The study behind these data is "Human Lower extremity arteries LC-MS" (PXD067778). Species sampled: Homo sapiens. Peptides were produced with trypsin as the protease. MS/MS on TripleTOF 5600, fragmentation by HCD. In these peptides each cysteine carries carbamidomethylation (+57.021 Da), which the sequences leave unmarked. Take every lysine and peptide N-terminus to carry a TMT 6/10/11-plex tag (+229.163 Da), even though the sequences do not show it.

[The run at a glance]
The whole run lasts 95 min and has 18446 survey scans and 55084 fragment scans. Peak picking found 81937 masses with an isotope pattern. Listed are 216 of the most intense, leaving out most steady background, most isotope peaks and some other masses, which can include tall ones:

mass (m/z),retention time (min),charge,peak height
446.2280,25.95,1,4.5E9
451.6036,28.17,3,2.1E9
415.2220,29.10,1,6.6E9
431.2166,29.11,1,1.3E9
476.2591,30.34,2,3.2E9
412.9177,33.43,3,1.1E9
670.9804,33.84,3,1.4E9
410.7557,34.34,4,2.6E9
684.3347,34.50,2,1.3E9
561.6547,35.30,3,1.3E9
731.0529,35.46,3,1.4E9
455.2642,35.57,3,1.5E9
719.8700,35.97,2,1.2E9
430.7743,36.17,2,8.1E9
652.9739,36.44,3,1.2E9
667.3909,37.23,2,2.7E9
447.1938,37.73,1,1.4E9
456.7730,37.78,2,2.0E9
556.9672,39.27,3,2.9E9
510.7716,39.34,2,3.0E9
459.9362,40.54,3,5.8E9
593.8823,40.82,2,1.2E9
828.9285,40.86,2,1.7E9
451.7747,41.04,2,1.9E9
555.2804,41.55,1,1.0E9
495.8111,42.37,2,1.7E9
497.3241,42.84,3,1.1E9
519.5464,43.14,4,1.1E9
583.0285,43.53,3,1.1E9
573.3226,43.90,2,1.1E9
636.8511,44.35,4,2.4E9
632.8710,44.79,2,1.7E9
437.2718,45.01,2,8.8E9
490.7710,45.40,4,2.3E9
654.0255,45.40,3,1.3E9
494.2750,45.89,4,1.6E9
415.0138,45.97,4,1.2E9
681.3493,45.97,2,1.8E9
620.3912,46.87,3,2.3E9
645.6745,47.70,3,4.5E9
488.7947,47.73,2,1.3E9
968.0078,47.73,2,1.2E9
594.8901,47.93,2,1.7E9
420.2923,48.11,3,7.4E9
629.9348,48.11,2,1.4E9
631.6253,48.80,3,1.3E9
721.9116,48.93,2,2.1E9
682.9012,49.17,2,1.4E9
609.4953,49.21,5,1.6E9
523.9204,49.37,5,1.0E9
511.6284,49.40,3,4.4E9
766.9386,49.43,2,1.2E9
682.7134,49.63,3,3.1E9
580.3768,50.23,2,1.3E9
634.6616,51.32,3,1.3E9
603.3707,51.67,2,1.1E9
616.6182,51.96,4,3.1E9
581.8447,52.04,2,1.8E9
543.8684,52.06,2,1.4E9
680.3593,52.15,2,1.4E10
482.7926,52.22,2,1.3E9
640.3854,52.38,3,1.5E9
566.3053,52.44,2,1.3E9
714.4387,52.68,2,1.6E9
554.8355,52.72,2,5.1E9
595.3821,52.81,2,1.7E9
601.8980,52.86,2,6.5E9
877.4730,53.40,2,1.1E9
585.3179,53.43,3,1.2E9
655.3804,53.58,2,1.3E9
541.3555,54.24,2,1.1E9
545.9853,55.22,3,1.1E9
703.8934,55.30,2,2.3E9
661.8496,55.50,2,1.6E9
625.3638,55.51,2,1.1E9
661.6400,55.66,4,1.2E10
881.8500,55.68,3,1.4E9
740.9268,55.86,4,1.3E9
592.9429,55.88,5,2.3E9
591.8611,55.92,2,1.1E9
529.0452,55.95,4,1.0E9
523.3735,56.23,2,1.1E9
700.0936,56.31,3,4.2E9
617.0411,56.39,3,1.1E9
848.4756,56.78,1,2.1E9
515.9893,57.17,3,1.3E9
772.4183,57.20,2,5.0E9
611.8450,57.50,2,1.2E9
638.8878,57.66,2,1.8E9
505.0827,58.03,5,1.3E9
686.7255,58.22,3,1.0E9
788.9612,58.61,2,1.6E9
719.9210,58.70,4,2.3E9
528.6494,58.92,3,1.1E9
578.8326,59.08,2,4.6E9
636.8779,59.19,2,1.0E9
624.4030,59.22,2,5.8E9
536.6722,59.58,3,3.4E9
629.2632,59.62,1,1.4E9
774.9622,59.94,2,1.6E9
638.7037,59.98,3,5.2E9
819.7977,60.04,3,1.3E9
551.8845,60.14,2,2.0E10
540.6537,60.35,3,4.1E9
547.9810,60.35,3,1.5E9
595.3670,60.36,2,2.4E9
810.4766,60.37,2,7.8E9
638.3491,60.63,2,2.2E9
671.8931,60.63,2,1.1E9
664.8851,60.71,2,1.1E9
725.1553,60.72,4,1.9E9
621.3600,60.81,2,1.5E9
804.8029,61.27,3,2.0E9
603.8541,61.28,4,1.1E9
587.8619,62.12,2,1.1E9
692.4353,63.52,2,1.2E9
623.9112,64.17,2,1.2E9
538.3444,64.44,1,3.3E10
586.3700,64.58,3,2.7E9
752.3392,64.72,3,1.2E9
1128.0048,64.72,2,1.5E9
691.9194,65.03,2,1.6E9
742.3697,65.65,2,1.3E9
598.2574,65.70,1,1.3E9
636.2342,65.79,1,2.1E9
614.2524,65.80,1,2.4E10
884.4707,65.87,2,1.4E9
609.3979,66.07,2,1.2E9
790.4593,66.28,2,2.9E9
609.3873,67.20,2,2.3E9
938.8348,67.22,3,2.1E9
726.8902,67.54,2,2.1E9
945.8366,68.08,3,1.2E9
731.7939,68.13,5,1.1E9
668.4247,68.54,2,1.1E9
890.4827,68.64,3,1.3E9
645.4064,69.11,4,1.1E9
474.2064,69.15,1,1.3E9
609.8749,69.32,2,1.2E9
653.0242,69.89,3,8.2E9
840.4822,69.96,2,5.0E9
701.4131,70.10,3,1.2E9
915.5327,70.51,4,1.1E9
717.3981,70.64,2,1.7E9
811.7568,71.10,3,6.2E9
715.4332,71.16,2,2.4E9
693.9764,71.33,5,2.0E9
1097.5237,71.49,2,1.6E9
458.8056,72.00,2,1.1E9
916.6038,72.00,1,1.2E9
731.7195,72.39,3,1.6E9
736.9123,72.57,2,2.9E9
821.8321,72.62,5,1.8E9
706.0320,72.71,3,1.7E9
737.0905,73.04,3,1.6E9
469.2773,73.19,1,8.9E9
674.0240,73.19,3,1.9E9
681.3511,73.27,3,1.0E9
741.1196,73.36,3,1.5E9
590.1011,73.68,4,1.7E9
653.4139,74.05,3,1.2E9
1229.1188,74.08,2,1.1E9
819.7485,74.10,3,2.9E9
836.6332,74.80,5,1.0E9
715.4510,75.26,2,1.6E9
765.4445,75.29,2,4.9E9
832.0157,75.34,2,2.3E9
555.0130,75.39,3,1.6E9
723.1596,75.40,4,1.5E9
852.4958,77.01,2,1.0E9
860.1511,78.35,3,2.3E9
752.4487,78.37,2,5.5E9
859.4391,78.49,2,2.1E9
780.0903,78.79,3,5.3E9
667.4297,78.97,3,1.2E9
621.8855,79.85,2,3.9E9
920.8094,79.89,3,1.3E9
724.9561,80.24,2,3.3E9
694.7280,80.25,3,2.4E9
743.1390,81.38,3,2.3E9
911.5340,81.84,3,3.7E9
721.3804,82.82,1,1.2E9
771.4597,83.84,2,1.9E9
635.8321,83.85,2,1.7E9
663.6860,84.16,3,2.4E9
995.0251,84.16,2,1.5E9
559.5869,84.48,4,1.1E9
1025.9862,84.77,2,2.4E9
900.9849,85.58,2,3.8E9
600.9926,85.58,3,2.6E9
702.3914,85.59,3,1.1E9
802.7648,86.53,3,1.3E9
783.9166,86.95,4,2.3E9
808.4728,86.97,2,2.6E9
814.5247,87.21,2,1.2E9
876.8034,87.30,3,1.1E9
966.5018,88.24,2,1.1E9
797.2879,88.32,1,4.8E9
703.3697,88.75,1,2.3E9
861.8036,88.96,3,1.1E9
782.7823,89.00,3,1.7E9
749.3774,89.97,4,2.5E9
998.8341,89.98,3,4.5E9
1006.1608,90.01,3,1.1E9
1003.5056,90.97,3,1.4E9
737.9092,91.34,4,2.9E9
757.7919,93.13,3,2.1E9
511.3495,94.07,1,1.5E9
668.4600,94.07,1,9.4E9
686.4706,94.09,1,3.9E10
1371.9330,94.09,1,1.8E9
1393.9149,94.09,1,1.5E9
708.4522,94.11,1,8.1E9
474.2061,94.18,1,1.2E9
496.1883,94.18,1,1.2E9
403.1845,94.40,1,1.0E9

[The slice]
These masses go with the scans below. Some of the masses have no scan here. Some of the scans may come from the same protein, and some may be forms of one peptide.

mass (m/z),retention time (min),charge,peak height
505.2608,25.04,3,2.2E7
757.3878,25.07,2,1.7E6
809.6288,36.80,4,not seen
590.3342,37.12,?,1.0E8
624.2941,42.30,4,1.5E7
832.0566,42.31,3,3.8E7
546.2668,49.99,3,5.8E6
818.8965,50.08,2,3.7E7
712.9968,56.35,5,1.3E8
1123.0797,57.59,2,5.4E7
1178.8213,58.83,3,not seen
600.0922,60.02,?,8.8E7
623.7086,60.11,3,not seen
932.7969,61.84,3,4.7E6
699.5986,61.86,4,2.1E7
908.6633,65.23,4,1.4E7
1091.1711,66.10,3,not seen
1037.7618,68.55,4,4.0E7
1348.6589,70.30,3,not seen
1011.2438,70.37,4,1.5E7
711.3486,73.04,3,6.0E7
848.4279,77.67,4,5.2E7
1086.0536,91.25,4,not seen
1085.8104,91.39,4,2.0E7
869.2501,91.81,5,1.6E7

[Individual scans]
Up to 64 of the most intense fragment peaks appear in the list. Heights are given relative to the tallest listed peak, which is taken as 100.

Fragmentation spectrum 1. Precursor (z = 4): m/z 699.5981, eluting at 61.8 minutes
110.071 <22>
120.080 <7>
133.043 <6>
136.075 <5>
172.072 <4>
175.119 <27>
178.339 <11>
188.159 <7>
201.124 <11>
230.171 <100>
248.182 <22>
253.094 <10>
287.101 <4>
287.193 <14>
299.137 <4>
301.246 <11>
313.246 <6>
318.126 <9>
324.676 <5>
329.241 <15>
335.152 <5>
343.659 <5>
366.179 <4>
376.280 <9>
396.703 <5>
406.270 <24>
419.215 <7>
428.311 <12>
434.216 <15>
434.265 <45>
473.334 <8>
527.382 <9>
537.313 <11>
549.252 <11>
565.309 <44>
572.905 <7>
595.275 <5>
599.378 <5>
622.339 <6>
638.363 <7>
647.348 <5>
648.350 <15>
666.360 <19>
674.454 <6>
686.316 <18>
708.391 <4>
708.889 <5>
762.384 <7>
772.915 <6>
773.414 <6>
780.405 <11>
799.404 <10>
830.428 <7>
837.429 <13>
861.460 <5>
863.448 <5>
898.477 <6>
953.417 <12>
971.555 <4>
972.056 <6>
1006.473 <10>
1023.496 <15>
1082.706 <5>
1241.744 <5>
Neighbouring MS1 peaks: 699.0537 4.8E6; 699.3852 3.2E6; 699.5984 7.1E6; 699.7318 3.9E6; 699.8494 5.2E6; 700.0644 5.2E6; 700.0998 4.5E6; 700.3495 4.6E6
Peaks accounted for:
| m/z | ion |
|---|---|
| 175.12 | y1 |
| 335.15 | y2 |
| 434.22 | y3 |
| 549.25 | y4 |
| 686.32 | y5 |
| 343.66 | y5(2+) |
| 799.40 | y6 |
| 898.48 | y7 |
| 708.39 | y9(2+) |
| 772.92 | y10(2+) |
| 830.43 | y11(2+) |
| 287.19 | b1 |
| 434.27 | b2 |
| 565.31 | b3 |
| 666.36 | b4 |
| 780.41 | b5 |
| 837.43 | b6 |
| 1023.50 | b8 |
| 318.13 | y2-NH3 |
| 648.35 | b4-H2O |
| 762.38 | b5-H2O |
| 1006.47 | b8-NH3 |
| 406.27 | a2 |
| 537.31 | a3 |
| 638.36 | a4 |
| 172.07 | internal-NG |
| 253.09 | internal-HD |
| 366.18 | internal-IHD |
| 647.35 | internal-ECK |
| 110.07 | imm. H |
| 120.08 | imm. F |
| 230.17 | intact tag |
| 708.89 | y9(2+) 13C |
| 773.41 | y10(2+) 13C |
First choice: GFMTNGADIDECKVIHDVCR (prob. 99%)
From: Fibrillin-1 (FBN1, P35555)

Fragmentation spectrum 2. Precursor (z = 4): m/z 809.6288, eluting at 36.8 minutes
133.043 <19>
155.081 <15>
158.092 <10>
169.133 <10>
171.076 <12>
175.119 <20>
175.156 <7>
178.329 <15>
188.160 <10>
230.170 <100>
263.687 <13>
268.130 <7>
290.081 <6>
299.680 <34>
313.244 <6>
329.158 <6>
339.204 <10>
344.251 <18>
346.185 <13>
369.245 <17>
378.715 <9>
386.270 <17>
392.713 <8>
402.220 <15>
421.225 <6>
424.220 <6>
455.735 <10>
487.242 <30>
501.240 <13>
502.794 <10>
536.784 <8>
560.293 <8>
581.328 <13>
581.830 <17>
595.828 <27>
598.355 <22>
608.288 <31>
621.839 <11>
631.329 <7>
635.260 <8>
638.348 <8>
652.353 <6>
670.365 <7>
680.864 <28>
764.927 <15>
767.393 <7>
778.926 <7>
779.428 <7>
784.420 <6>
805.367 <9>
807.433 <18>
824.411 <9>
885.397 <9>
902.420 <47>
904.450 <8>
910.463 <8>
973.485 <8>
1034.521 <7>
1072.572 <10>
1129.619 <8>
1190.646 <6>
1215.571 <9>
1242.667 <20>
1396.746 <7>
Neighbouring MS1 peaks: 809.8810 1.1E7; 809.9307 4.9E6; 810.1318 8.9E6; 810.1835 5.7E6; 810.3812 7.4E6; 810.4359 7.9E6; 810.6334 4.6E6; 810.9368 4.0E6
Peaks accounted for:
| m/z | ion |
|---|---|
| 175.12 | y1 |
| 346.19 | y3 |
| 635.26 | y5 |
| 805.37 | y7 |
| 902.42 | y8 |
| 680.86 | y10(2+) |
| 386.27 | b1 |
| 598.36 | b3 |
| 299.68 | b3(2+) |
| 784.42 | b5 |
| 392.71 | b5(2+) |
| 421.23 | b6(2+) |
| 501.24 | b7(2+) |
| 1215.57 | b9 |
| 608.29 | b9(2+) |
| 158.09 | y1-NH3 |
| 329.16 | y3-NH3 |
| 885.40 | y8-NH3 |
| 581.33 | b3-NH3 |
| 638.35 | b4-NH3 |
| 767.39 | b5-NH3 |
| 824.41 | b6-NH3 |
| 155.08 | internal-PG |
| 290.08 | internal-EC |
| 133.04 | imm. C(cam) |
| 230.17 | intact tag |
First choice: RPDGEGCVDENECQTKPGICENGR (prob. 99%)
From: Fibrillin-1 (FBN1, P35555)

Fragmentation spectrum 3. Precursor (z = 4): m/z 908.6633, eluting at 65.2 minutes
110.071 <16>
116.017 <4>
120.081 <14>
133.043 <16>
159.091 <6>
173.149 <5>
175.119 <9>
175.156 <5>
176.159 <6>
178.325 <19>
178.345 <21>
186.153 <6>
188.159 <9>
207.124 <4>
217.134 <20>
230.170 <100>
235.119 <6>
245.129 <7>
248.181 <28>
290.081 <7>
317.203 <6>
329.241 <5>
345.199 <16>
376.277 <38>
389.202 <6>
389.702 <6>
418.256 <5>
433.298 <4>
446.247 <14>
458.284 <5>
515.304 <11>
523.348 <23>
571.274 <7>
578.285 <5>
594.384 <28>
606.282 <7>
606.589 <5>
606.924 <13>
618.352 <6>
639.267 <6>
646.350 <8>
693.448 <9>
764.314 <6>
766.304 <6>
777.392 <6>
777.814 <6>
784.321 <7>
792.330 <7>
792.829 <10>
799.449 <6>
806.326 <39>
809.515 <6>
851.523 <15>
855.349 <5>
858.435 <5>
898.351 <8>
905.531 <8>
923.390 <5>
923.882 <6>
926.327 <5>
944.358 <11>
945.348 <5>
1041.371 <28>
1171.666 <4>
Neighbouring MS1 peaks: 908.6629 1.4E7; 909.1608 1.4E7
Peaks accounted for:
| m/z | ion |
|---|---|
| 376.28 | y1 |
| 523.35 | y2 |
| 594.38 | y3 |
| 693.45 | y4 |
| 851.52 | y6 |
| 317.20 | b1 |
| 446.25 | b2 |
| 606.28 | b3 |
| 766.30 | b4 |
| 926.33 | b5 |
| 1041.37 | b6 |
| 777.81 | b11(2+) |
| 806.33 | b12(2+) |
| 923.39 | b14(2+) |
| 418.26 | a2 |
| 578.29 | a3 |
| 898.35 | a5 |
| 110.07 | imm. H |
| 120.08 | imm. F |
| 133.04 | imm. C(cam) |
| 159.09 | imm. W |
| 230.17 | intact tag |
First choice: SECCCDGGRGWGPHCEICPFQGTVAFK at M+1 (prob. 98%)
From: Fibrillin-1 (FBN1, P35555)

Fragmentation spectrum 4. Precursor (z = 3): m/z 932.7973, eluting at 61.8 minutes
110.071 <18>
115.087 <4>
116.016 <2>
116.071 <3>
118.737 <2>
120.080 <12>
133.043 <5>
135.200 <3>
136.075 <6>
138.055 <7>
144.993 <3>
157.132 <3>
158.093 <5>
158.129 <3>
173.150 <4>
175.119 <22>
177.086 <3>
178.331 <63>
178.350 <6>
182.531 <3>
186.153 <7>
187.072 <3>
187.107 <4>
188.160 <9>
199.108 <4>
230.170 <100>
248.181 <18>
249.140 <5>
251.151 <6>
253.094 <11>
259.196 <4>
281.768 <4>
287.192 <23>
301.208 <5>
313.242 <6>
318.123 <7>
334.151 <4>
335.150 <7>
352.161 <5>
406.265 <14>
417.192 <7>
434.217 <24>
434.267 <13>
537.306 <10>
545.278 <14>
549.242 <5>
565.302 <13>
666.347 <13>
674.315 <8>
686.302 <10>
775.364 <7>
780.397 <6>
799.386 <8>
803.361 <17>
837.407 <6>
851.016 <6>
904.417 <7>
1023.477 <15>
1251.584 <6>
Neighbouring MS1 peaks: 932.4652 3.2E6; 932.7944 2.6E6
Peaks accounted for:
| m/z | ion |
|---|---|
| 175.12 | y1 |
| 335.15 | y2 |
| 434.22 | y3 |
| 549.24 | y4 |
| 686.30 | y5 |
| 799.39 | y6 |
| 287.19 | b1 |
| 565.30 | b3 |
| 666.35 | b4 |
| 780.40 | b5 |
| 837.41 | b6 |
| 1023.48 | b8 |
| 1251.58 | b10 |
| 158.09 | y1-NH3 |
| 318.12 | y2-NH3 |
| 417.19 | y3-NH3 |
| 259.20 | a1 |
| 406.27 | a2 |
| 537.31 | a3 |
| 352.16 | internal-HDV |
| 110.07 | imm. H |
| 120.08 | imm. F |
| 133.04 | imm. C(cam) |
| 230.17 | intact tag |
First choice: GFMTNGADIDECKVIHDVCR at M+1 (prob. 99%)
From: Fibrillin-1 (FBN1, P35555)

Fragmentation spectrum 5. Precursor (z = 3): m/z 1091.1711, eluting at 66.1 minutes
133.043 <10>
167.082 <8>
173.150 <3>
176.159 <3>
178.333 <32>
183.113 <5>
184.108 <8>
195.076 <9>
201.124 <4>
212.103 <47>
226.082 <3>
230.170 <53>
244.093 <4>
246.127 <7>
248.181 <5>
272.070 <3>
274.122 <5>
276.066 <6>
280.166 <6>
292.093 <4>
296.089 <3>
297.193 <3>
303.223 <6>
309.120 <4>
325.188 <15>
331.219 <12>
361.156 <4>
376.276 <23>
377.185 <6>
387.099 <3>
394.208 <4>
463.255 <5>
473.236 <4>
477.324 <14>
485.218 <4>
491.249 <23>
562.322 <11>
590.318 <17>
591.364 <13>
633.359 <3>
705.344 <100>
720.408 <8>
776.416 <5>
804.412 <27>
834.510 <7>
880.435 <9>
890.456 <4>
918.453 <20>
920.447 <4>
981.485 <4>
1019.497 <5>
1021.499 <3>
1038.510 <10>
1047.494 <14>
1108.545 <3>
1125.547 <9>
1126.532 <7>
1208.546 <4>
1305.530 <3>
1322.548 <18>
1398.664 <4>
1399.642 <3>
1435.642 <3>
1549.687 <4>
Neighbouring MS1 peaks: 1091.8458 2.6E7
Peaks accounted for:
| m/z | ion |
|---|---|
| 376.28 | y1 |
| 477.32 | y2 |
| 591.36 | y3 |
| 720.41 | y4 |
| 880.44 | y5 |
| 981.49 | y6 |
| 1038.51 | y7 |
| 1125.55 | y8 |
| 1398.66 | y10 |
| 331.22 | b1 |
| 491.25 | b2 |
| 590.32 | b3 |
| 705.34 | b4 |
| 804.41 | b5 |
| 918.45 | b6 |
| 1047.49 | b7 |
| 1322.55 | b9 |
| 1435.64 | b10 |
| 1549.69 | b11 |
| 473.24 | b2-H2O |
| 1305.53 | b9-NH3 |
| 303.22 | a1 |
| 463.26 | a2 |
| 562.32 | a3 |
| 776.42 | a5 |
| 890.46 | a6 |
| 1019.50 | a7 |
| 183.11 | internal-LS-H2O |
| 184.11 | internal-NP-CO |
| 201.12 | internal-LS |
| 212.10 | internal-NP |
| 226.08 | internal-NE-H2O |
| 244.09 | internal-NE |
| 246.13 | internal-IC-CO |
| 274.12 | internal-IC |
| 276.07 | internal-CD |
| 325.19 | internal-LNP |
| 361.16 | internal-CLS |
| 485.22 | internal-PNIC |
| 133.04 | imm. C(cam) |
| 230.17 | intact tag |
First choice: TCVDVNECDLNPNICLSGTCENTK (prob. 99%)
From: Fibrillin-1 (FBN1, P35555)

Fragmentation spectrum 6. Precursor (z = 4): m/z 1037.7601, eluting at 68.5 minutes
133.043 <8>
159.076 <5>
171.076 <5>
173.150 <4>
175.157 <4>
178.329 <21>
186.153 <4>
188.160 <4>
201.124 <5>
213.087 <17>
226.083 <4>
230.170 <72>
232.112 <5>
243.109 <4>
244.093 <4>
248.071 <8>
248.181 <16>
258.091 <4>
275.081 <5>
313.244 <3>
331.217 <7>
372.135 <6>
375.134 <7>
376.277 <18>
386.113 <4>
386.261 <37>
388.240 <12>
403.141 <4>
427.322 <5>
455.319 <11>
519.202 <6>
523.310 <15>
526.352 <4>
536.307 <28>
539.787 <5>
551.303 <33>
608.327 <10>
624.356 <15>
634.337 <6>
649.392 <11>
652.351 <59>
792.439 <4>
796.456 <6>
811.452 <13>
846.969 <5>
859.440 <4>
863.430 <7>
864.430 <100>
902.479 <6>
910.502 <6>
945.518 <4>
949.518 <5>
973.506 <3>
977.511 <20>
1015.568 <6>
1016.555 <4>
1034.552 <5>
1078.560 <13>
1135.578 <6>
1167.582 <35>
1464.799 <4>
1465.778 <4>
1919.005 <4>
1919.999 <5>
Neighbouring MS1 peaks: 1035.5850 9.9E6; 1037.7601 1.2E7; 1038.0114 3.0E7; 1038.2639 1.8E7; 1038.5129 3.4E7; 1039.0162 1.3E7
Peaks accounted for:
| m/z | ion |
|---|---|
| 376.28 | y1 |
| 536.31 | y2 |
| 649.39 | y3 |
| 796.46 | y4 |
| 910.50 | y5 |
| 1167.58 | y7 |
| 811.45 | y9(2+) |
| 846.97 | y10(2+) |
| 331.22 | b1 |
| 388.24 | b2 |
| 551.30 | b3 |
| 652.35 | b4 |
| 864.43 | b6 |
| 977.51 | b7 |
| 1078.56 | b8 |
| 1135.58 | b9 |
| 902.48 | y11-NH3(2+) |
| 634.34 | b4-H2O |
| 523.31 | a3 |
| 624.36 | a4 |
| 949.52 | a7 |
| 159.08 | internal-TG |
| 213.09 | internal-PD |
| 226.08 | internal-NE-H2O |
| 243.11 | internal-NQ |
| 244.09 | internal-NE |
| 248.07 | internal-SC |
| 258.09 | internal-PC |
| 275.08 | internal-CN |
| 372.14 | internal-PCN |
| 375.13 | internal-CVD |
| 403.14 | internal-CNQ |
| 427.32 | internal-PK-CO |
| 455.32 | internal-PK |
| 519.20 | internal-PCNF |
| 526.35 | internal-APK |
| 973.51 | internal-PKPCNF |
| 133.04 | imm. C(cam) |
| 230.17 | intact tag |
First choice: TGYTPDITGTSCVDLNECNQAPKPCNFICK (prob. 99%)
From: Fibrillin-1 (FBN1, P35555)

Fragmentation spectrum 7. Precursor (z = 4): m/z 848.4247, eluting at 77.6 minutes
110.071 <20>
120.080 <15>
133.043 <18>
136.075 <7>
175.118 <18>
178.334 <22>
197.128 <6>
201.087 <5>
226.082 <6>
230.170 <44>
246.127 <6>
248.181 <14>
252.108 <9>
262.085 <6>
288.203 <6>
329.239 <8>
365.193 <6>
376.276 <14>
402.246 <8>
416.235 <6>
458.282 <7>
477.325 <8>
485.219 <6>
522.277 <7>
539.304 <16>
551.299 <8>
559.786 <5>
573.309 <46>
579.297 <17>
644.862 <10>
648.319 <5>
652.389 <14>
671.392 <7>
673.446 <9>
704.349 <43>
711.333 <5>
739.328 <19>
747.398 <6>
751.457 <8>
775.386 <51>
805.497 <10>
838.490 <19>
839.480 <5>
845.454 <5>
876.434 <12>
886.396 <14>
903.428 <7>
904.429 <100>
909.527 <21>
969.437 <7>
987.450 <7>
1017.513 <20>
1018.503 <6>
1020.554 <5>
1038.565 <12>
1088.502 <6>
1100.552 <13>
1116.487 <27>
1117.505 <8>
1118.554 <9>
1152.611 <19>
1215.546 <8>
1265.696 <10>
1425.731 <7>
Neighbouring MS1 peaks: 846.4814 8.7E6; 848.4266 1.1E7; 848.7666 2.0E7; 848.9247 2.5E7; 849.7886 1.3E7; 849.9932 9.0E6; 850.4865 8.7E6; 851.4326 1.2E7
Peaks accounted for:
| m/z | ion |
|---|---|
| 376.28 | y1 |
| 477.33 | y2 |
| 673.45 | y4 |
| 644.86 | y10(2+) |
| 845.45 | y13(2+) |
| 416.24 | b2 |
| 579.30 | b3 |
| 739.33 | b4 |
| 886.40 | b5 |
| 987.45 | b6 |
| 1116.49 | b7 |
| 1215.55 | b8 |
| 969.44 | b6-H2O |
| 551.30 | a3 |
| 711.33 | a4 |
| 120.08 | imm. F |
| 133.04 | imm. C(cam) |
| 136.08 | imm. Y |
| 230.17 | intact tag |
First choice: EGYCFTEVLQNMCQIGSSNRNPVTK (prob. 99%)
From: Fibrillin-1 (FBN1, P35555)
Probable second peptide in the scan: VEDMAELTCLNEASVLHNLR/3 at m/z 848.43, with y1 175.12, y2 288.20, y3 402.25, b2 458.28, y4 539.30, b3 573.31, y5 652.39, b4 704.35, y6 751.46, b5 775.39, y7 838.49, b6 904.43, y8 909.53, b7 1017.51, y9 1038.57, b8 1118.55, y10 1152.61, y11 1265.70, y12 1425.73

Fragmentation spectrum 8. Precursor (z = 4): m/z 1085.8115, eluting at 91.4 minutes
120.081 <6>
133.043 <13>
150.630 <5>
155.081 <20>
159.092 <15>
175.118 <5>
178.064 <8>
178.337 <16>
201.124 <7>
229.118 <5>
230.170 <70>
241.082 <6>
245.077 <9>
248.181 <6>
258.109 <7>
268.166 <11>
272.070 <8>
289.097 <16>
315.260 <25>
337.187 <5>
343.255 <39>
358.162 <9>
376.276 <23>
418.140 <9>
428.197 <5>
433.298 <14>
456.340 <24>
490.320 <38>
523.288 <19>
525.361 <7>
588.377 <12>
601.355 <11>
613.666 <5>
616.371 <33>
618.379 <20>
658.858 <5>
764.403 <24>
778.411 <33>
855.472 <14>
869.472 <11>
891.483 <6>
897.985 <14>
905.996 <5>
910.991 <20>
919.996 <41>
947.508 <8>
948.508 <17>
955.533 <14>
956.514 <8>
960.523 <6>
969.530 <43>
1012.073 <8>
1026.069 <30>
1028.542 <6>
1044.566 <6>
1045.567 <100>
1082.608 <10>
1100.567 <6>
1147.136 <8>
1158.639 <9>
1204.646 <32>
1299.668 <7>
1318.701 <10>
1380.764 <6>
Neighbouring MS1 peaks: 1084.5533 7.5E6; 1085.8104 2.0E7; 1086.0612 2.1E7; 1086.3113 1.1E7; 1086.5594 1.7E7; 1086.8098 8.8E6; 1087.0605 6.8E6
Peaks accounted for:
| m/z | ion |
|---|---|
| 376.28 | y1 |
| 433.30 | y2 |
| 490.32 | y3 |
| 618.38 | y4 |
| 778.41 | y5 |
| 948.51 | y7 |
| 1045.57 | y8 |
| 523.29 | y8(2+) |
| 343.26 | b1 |
| 456.34 | b2 |
| 616.37 | b3 |
| 956.51 | b7 |
| 658.86 | b10(2+) |
| 764.40 | b12(2+) |
| 869.47 | b14(2+) |
| 920.00 | b15(2+) |
| 969.53 | b16(2+) |
| 1026.07 | b17(2+) |
| 1082.61 | b18(2+) |
| 1147.14 | b19(2+) |
| 1204.65 | b20(2+) |
| 1318.70 | b22(2+) |
| 601.36 | y4-NH3 |
| 1028.54 | y8-NH3 |
| 1299.67 | b10-NH3 |
| 910.99 | b15-H2O(2+) |
| 960.52 | b16-H2O(2+) |
| 315.26 | a1 |
| 588.38 | a3 |
| 155.08 | internal-PG |
| 201.12 | internal-TV |
| 229.12 | internal-DI |
| 245.08 | internal-ED |
| 258.11 | internal-QE |
| 268.17 | internal-LPG |
| 289.10 | internal-CQ |
| 358.16 | internal-LED |
| 418.14 | internal-ECQ |
| 428.20 | internal-LCPG |
| 120.08 | imm. F |
| 133.04 | imm. C(cam) |
| 230.17 | intact tag |
First choice: ILCPGGEGFRPNPITVILEDIDECQELPGLCQGGK (prob. 99%)
From: Fibrillin-1 (FBN1, P35555)

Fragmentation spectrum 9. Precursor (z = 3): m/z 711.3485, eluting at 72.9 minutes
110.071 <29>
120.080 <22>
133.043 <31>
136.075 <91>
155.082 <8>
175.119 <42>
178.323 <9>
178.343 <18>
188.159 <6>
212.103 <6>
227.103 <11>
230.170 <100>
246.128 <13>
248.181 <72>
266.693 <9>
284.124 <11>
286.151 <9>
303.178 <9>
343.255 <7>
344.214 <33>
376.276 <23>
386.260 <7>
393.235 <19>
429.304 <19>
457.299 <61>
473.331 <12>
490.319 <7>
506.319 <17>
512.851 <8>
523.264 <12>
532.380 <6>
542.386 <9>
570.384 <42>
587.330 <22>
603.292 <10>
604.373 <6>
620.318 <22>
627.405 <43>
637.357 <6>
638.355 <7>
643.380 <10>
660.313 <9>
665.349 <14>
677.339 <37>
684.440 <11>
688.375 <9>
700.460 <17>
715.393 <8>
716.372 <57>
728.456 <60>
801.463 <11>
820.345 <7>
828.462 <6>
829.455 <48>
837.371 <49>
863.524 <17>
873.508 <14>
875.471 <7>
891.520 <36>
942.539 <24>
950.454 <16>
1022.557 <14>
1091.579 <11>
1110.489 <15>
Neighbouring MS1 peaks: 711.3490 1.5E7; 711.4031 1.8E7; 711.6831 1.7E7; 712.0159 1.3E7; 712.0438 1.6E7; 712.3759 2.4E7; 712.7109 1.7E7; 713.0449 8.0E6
Peaks accounted for:
| m/z | ion |
|---|---|
| 175.12 | y1 |
| 303.18 | y2 |
| 523.26 | y4 |
| 620.32 | y5 |
| 677.34 | y6 |
| 837.37 | y7 |
| 950.45 | y8 |
| 1110.49 | y9 |
| 344.21 | b1 |
| 457.30 | b2 |
| 570.38 | b3 |
| 627.41 | b4 |
| 728.46 | b5 |
| 891.52 | b6 |
| 1022.56 | b7 |
| 286.15 | y2-NH3 |
| 603.29 | y5-NH3 |
| 660.31 | y6-NH3 |
| 820.35 | y7-NH3 |
| 873.51 | b6-H2O |
| 429.30 | a2 |
| 542.39 | a3 |
| 700.46 | a5 |
| 863.52 | a6 |
| 155.08 | internal-GP |
| 212.10 | internal-GPG |
| 133.04 | imm. C(cam) |
| 136.08 | imm. Y |
| 230.17 | intact tag |
First choice: NLIGTYMCICGPGYQR (prob. 99%)
From: Fibrillin-1 (FBN1, P35555)

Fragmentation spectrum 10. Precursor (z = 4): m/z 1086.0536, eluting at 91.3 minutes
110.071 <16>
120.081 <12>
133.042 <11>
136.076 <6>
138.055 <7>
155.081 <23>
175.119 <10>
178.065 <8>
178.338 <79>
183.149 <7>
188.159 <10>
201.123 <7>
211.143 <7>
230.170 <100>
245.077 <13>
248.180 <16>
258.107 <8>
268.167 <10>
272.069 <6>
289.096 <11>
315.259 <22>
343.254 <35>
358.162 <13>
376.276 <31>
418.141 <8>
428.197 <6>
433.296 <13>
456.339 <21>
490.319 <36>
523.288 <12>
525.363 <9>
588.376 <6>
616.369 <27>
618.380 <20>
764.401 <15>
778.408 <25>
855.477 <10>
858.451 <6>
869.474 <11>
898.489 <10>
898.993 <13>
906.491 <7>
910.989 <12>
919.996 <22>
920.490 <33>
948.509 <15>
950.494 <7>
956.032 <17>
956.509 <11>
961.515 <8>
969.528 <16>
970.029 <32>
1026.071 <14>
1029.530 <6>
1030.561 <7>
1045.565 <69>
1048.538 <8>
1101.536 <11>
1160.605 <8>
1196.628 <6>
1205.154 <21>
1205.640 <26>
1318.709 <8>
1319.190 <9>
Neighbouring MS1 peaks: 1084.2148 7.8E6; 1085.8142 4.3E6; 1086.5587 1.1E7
Peaks accounted for:
| m/z | ion |
|---|---|
| 376.28 | y1 |
| 433.30 | y2 |
| 490.32 | y3 |
| 618.38 | y4 |
| 778.41 | y5 |
| 948.51 | y7 |
| 1045.57 | y8 |
| 523.29 | y8(2+) |
| 343.25 | b1 |
| 456.34 | b2 |
| 616.37 | b3 |
| 956.51 | b7 |
| 1160.61 | b9 |
| 764.40 | b12(2+) |
| 869.47 | b14(2+) |
| 920.00 | b15(2+) |
| 969.53 | b16(2+) |
| 1026.07 | b17(2+) |
| 1318.71 | b22(2+) |
| 910.99 | b15-H2O(2+) |
| 315.26 | a1 |
| 588.38 | a3 |
| 155.08 | internal-PG |
| 183.15 | internal-PI-CO |
| 201.12 | internal-TV |
| 211.14 | internal-PI |
| 245.08 | internal-ED |
| 268.17 | internal-LPG |
| 289.10 | internal-CQ |
| 358.16 | internal-LED |
| 428.20 | internal-LCPG |
| 120.08 | imm. F |
| 133.04 | imm. C(cam) |
| 230.17 | intact tag |
| 920.49 | b15(2+) 13C |
| 970.03 | b16(2+) 13C |
First choice: ILCPGGEGFRPNPITVILEDIDECQ(deam)ELPGLCQGGK (prob. 20%) / ILCPGGEGFRPNPITVILEDIDECQELPGLCQGGK at M+1 (prob. 15%) / something unlisted (prob. 65%)
From: Fibrillin-1 (FBN1, P35555), if the peptide is right

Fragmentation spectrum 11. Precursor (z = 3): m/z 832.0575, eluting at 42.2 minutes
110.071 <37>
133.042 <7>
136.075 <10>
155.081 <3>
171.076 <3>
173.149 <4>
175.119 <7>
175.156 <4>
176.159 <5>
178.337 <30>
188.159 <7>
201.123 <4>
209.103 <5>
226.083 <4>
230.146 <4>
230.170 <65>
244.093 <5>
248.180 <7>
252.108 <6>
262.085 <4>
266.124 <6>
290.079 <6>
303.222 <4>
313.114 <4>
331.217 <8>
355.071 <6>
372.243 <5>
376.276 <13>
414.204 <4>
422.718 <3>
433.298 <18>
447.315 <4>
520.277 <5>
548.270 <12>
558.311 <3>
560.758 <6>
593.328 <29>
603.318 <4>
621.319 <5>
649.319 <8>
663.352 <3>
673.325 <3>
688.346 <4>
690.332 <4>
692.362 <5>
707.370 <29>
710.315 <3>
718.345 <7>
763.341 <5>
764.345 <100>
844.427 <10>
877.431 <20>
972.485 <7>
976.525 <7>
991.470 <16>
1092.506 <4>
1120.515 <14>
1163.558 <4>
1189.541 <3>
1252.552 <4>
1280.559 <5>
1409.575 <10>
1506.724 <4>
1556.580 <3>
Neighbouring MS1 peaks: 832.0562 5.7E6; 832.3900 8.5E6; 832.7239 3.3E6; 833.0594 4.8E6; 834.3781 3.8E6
Peaks accounted for:
| m/z | ion |
|---|---|
| 376.28 | y1 |
| 433.30 | y2 |
| 593.33 | y3 |
| 707.37 | y4 |
| 844.43 | y5 |
| 422.72 | y5(2+) |
| 972.49 | y7 |
| 331.22 | b1 |
| 548.27 | b3 |
| 649.32 | b4 |
| 764.35 | b5 |
| 877.43 | b6 |
| 991.47 | b7 |
| 1120.52 | b8 |
| 1409.58 | b10 |
| 414.20 | y5-NH3(2+) |
| 303.22 | a1 |
| 520.28 | a3 |
| 621.32 | a4 |
| 209.10 | internal-AH |
| 226.08 | internal-NE-H2O |
| 244.09 | internal-NE |
| 252.11 | internal-HN |
| 262.09 | internal-CT |
| 266.12 | internal-GAH |
| 290.08 | internal-EC |
| 110.07 | imm. H |
| 133.04 | imm. C(cam) |
| 230.17 | intact tag |
First choice: TGCTDINECEIGAHNCGK (prob. 99%)
From: Fibrillin-1 (FBN1, P35555)

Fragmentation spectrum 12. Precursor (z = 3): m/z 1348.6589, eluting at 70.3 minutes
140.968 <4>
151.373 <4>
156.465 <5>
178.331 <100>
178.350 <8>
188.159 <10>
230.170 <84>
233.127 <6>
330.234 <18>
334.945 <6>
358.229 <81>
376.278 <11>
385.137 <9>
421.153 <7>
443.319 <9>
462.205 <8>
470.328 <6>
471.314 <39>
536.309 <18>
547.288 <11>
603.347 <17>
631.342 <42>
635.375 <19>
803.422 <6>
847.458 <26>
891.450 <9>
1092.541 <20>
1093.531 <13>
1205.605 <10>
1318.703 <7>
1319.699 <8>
Peaks accounted for:
| m/z | ion |
|---|---|
| 376.28 | y1 |
| 536.31 | y2 |
| 635.38 | y3 |
| 847.46 | y5 |
| 358.23 | b1 |
| 471.31 | b2 |
| 631.34 | b3 |
| 891.45 | b5 |
| 1092.54 | b8 |
| 1205.61 | b9 |
| 1318.70 | b10 |
| 330.23 | a1 |
| 443.32 | a2 |
| 603.35 | a3 |
| 385.14 | internal-GPDD |
| 421.15 | internal-CPY |
| 230.17 | intact tag |
| 1319.70 | b10 13C |
First choice: QICPYGSGIIVGPDDSAVDMDECKEPDVCK at M+2 (prob. 90%)
From: Fibrillin-1 (FBN1, P35555)

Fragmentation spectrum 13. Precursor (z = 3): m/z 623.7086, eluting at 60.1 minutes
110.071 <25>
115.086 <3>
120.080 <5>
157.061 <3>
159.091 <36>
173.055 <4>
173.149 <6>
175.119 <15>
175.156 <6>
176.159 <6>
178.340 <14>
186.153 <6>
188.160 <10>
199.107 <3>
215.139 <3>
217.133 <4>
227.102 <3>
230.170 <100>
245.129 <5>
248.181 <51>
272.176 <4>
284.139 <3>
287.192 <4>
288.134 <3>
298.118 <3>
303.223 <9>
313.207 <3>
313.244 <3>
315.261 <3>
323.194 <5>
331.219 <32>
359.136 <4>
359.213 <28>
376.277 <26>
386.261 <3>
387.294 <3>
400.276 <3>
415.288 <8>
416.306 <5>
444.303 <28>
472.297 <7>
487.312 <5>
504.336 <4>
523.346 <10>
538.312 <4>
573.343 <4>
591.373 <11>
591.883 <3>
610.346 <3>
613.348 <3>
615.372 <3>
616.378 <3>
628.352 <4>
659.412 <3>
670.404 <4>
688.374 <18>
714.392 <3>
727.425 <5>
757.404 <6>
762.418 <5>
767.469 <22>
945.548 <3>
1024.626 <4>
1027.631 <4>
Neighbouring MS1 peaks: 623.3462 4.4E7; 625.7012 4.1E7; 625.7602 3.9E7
Peaks accounted for:
| m/z | ion |
|---|---|
| 376.28 | y1 |
| 523.35 | y2 |
| 670.40 | y3 |
| 767.47 | y4 |
| 591.37 | y6(2+) |
| 359.21 | b1 |
| 472.30 | b2 |
| 573.34 | b3 |
| 688.37 | b4 |
| 331.22 | a1 |
| 444.30 | a2 |
| 659.41 | internal-GKPF |
| 120.08 | imm. F |
| 230.17 | intact tag |
First choice: EITN(deam)GKPFFK (prob. 99%)
From: Fibrillin-1 (FBN1, P35555)

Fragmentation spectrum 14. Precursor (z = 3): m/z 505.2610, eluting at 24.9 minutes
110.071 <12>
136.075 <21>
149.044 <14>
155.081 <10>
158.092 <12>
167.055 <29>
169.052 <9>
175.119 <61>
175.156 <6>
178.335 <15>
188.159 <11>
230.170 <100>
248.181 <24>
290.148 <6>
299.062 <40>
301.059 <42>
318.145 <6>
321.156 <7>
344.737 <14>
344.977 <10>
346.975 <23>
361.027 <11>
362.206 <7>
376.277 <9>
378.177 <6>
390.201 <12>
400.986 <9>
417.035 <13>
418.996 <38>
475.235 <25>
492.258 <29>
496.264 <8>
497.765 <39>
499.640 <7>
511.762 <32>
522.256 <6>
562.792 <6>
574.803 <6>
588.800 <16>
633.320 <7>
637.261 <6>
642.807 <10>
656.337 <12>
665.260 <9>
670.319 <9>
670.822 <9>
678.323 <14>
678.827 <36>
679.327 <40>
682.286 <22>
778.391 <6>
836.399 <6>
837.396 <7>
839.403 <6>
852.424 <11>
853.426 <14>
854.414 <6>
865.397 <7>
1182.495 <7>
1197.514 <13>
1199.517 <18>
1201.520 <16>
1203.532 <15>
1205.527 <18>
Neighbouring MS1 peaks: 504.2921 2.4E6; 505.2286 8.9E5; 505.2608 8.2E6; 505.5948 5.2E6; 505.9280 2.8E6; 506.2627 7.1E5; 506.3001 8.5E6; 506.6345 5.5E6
Peaks accounted for:
| m/z | ion |
|---|---|
| 175.12 | y1 |
| 492.26 | y4 |
| 562.79 | y7(2+) |
| 390.20 | b1 |
| 665.26 | b3 |
| 511.76 | b4(2+) |
| 588.80 | b6(2+) |
| 158.09 | y1-NH3 |
| 321.16 | y2-NH3 |
| 378.18 | y3-NH3 |
| 475.24 | y4-NH3 |
| 362.21 | a1 |
| 637.26 | a3 |
| 318.15 | internal-PGY |
| 633.32 | internal-DCK |
| 136.08 | imm. Y |
| 230.17 | intact tag |
First choice: CDCKPGYR (prob. 99%)
From: Fibrillin-1 (FBN1, P35555)

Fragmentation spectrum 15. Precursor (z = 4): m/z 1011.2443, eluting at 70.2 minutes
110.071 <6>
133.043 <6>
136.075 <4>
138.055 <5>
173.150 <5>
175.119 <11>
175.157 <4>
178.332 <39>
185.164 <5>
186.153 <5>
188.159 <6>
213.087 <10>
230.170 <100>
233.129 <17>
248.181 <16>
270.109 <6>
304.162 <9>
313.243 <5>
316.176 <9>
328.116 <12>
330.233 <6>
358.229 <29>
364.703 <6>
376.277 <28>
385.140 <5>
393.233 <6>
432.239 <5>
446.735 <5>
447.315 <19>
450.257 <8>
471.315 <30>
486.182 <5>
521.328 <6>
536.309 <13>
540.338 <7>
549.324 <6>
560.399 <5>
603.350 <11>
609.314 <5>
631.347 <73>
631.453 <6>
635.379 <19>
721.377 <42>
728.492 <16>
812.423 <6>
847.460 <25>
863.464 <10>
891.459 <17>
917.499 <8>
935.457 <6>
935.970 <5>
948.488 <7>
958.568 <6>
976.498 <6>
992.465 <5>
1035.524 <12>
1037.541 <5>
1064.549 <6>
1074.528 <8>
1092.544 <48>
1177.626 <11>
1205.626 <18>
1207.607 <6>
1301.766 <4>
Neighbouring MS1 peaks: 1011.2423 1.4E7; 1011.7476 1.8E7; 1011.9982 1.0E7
Peaks accounted for:
| m/z | ion |
|---|---|
| 376.28 | y1 |
| 536.31 | y2 |
| 635.38 | y3 |
| 847.46 | y5 |
| 976.50 | y6 |
| 992.47 | y12(2+) |
| 358.23 | b1 |
| 471.32 | b2 |
| 631.35 | b3 |
| 891.46 | b5 |
| 948.49 | b6 |
| 1035.52 | b7 |
| 1092.54 | b8 |
| 1205.63 | b9 |
| 1074.53 | b8-H2O |
| 330.23 | a1 |
| 603.35 | a3 |
| 863.46 | a5 |
| 1064.55 | a8 |
| 1177.63 | a9 |
| 213.09 | internal-PD |
| 270.11 | internal-GPD |
| 328.12 | internal-PDD |
| 385.14 | internal-GPDD |
| 486.18 | internal-PDDSA |
| 133.04 | imm. C(cam) |
| 136.08 | imm. Y |
| 230.17 | intact tag |
First choice: QICPYGSGIIVGPDDSAVDMDECKEPDVCK (prob. 90%)
From: Fibrillin-1 (FBN1, P35555)

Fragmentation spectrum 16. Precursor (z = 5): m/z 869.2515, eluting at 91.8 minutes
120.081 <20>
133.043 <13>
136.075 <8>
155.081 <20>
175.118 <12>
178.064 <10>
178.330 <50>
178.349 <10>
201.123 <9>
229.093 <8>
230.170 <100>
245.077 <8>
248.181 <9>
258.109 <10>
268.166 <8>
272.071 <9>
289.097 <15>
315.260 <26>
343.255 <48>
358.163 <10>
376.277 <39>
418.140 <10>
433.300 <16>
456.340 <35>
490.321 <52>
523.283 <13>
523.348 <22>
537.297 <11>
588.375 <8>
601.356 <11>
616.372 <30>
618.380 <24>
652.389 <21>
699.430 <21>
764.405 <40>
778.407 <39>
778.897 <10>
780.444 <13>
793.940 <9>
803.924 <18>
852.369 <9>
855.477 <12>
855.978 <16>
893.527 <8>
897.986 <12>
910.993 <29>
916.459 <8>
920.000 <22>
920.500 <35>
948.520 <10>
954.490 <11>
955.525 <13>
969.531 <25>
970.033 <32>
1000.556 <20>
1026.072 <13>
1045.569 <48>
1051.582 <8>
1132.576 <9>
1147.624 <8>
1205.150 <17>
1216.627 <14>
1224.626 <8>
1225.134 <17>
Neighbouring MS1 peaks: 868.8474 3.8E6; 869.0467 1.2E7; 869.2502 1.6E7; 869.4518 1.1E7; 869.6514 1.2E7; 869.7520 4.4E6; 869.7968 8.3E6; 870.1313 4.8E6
Peaks accounted for:
| m/z | ion |
|---|---|
| 376.28 | y1 |
| 433.30 | y2 |
| 490.32 | y3 |
| 618.38 | y4 |
| 778.41 | y5 |
| 948.52 | y7 |
| 1045.57 | y8 |
| 343.26 | b1 |
| 456.34 | b2 |
| 616.37 | b3 |
| 764.41 | b12(2+) |
| 920.00 | b15(2+) |
| 969.53 | b16(2+) |
| 1026.07 | b17(2+) |
| 601.36 | y4-NH3 |
| 803.92 | b13-H2O(2+) |
| 910.99 | b15-H2O(2+) |
| 315.26 | a1 |
| 588.38 | a3 |
| 155.08 | internal-PG |
| 201.12 | internal-TV |
| 245.08 | internal-ED |
| 258.11 | internal-QE |
| 268.17 | internal-LPG |
| 289.10 | internal-CQ |
| 358.16 | internal-LED |
| 418.14 | internal-ECQ |
| 120.08 | imm. F |
| 133.04 | imm. C(cam) |
| 230.17 | intact tag |
| 920.50 | b15(2+) 13C |
| 970.03 | b16(2+) 13C |
First choice: ILCPGGEGFRPNPITVILEDIDECQELPGLCQGGK at M+2 (prob. 90%)
From: Fibrillin-1 (FBN1, P35555)

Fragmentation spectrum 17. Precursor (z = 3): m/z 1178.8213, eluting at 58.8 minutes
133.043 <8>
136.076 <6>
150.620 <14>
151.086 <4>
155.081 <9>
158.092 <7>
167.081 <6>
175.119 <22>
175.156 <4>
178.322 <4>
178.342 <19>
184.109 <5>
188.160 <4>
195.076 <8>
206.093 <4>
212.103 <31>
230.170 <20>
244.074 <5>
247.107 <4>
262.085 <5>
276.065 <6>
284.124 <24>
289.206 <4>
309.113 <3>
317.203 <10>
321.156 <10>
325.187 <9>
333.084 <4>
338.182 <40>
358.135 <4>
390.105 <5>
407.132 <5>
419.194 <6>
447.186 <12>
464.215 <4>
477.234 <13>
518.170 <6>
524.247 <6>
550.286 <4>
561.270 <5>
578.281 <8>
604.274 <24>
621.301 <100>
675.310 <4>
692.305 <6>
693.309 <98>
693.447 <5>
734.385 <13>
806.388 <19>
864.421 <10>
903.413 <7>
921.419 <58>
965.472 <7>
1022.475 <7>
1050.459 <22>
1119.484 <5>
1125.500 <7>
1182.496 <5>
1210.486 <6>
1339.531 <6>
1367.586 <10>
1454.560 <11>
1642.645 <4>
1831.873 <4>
Peaks accounted for: -
First choice: no confident match

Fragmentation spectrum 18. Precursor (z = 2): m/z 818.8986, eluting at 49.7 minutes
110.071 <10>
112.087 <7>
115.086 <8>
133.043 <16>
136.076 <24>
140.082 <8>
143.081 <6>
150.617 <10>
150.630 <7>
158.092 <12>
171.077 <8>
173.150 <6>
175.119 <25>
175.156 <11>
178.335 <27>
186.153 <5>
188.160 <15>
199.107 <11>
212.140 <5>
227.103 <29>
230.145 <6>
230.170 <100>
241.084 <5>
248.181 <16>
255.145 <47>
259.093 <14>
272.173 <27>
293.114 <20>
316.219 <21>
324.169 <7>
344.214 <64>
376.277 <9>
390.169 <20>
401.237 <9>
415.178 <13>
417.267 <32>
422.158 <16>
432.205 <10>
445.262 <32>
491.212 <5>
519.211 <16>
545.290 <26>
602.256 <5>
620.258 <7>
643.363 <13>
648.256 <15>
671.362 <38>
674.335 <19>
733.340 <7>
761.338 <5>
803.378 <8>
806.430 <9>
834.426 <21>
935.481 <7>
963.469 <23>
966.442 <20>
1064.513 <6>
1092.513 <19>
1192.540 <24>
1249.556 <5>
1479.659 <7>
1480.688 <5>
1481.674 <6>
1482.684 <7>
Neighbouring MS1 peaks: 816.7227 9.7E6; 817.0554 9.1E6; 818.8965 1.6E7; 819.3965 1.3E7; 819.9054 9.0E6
Peaks accounted for:
| m/z | ion |
|---|---|
| 175.12 | y1 |
| 272.17 | y2 |
| 432.21 | y3 |
| 545.29 | y4 |
| 674.34 | y5 |
| 803.38 | y6 |
| 966.44 | y7 |
| 1192.54 | y9 |
| 344.21 | b1 |
| 445.26 | b2 |
| 671.36 | b4 |
| 834.43 | b5 |
| 963.47 | b6 |
| 1092.51 | b7 |
| 158.09 | y1-NH3 |
| 255.15 | y2-NH3 |
| 415.18 | y3-NH3 |
| 316.22 | a1 |
| 417.27 | a2 |
| 643.36 | a4 |
| 806.43 | a5 |
| 1064.51 | a7 |
| 199.11 | internal-TP |
| 227.10 | internal-PE |
| 241.08 | internal-EE-H2O |
| 259.09 | internal-EE |
| 293.11 | internal-EY |
| 390.17 | internal-PEY |
| 422.16 | internal-EYE |
| 519.21 | internal-PEYE |
| 648.26 | internal-PEYEE |
| 761.34 | internal-PEYEEL |
| 112.09 | imm. R-NH3 |
| 133.04 | imm. C(cam) |
| 136.08 | imm. Y |
| 230.17 | intact tag |
First choice: NTPEYEELCPR (prob. 99%)
From: Fibrillin-1 (FBN1, P35555)

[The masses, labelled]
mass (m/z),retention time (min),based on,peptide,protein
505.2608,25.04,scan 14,CDCKPGYR,FBN1
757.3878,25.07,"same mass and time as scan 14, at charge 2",CDCKPGYR,FBN1
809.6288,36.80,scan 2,RPDGEGCVDENECQTKPGICENGR,FBN1
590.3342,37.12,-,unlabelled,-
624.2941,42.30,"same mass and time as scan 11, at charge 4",TGCTDINECEIGAHNCGK,FBN1
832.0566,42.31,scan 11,TGCTDINECEIGAHNCGK,FBN1
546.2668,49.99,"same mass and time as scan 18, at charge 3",NTPEYEELCPR,FBN1
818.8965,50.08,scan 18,NTPEYEELCPR,FBN1
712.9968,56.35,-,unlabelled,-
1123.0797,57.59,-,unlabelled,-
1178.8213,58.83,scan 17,unlabelled,-
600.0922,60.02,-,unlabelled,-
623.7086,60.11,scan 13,EITN(deam)GKPFFK,FBN1
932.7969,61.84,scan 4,GFMTNGADIDECKVIHDVCR at M+1,FBN1
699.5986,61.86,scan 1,GFMTNGADIDECKVIHDVCR,FBN1
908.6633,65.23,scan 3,SECCCDGGRGWGPHCEICPFQGTVAFK at M+1,FBN1
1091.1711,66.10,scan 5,TCVDVNECDLNPNICLSGTCENTK,FBN1
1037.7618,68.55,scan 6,TGYTPDITGTSCVDLNECNQAPKPCNFICK,FBN1
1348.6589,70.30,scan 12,QICPYGSGIIVGPDDSAVDMDECKEPDVCK at M+2,FBN1
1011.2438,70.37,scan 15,QICPYGSGIIVGPDDSAVDMDECKEPDVCK,FBN1
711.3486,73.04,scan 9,NLIGTYMCICGPGYQR,FBN1
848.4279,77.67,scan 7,EGYCFTEVLQNMCQIGSSNRNPVTK,FBN1
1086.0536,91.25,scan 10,ILCPGGEGFRPNPITVILEDIDECQ(deam)ELPGLCQGGK (only a guess),"FBN1, if the peptide is right"
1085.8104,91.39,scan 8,ILCPGGEGFRPNPITVILEDIDECQELPGLCQGGK,FBN1
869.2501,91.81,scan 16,ILCPGGEGFRPNPITVILEDIDECQELPGLCQGGK at M+2,FBN1

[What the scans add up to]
- Scans 1, 2, 3, 4, 5, 6, 7, 8, 9, 11, 12, 13, 14, 15, 16 and 18: 13 peptides of Fibrillin-1 (FBN1, P35555). These scans cover residues 1000-1010, 1018-1027, 1277-1300, 1318-1335, 1587-1621, 1833-1840, 2109-2138, 2267-2306, 2336-2387, 2395-2414 and 2431-2460 of its 2871 residues. Scan 10 may belong here too.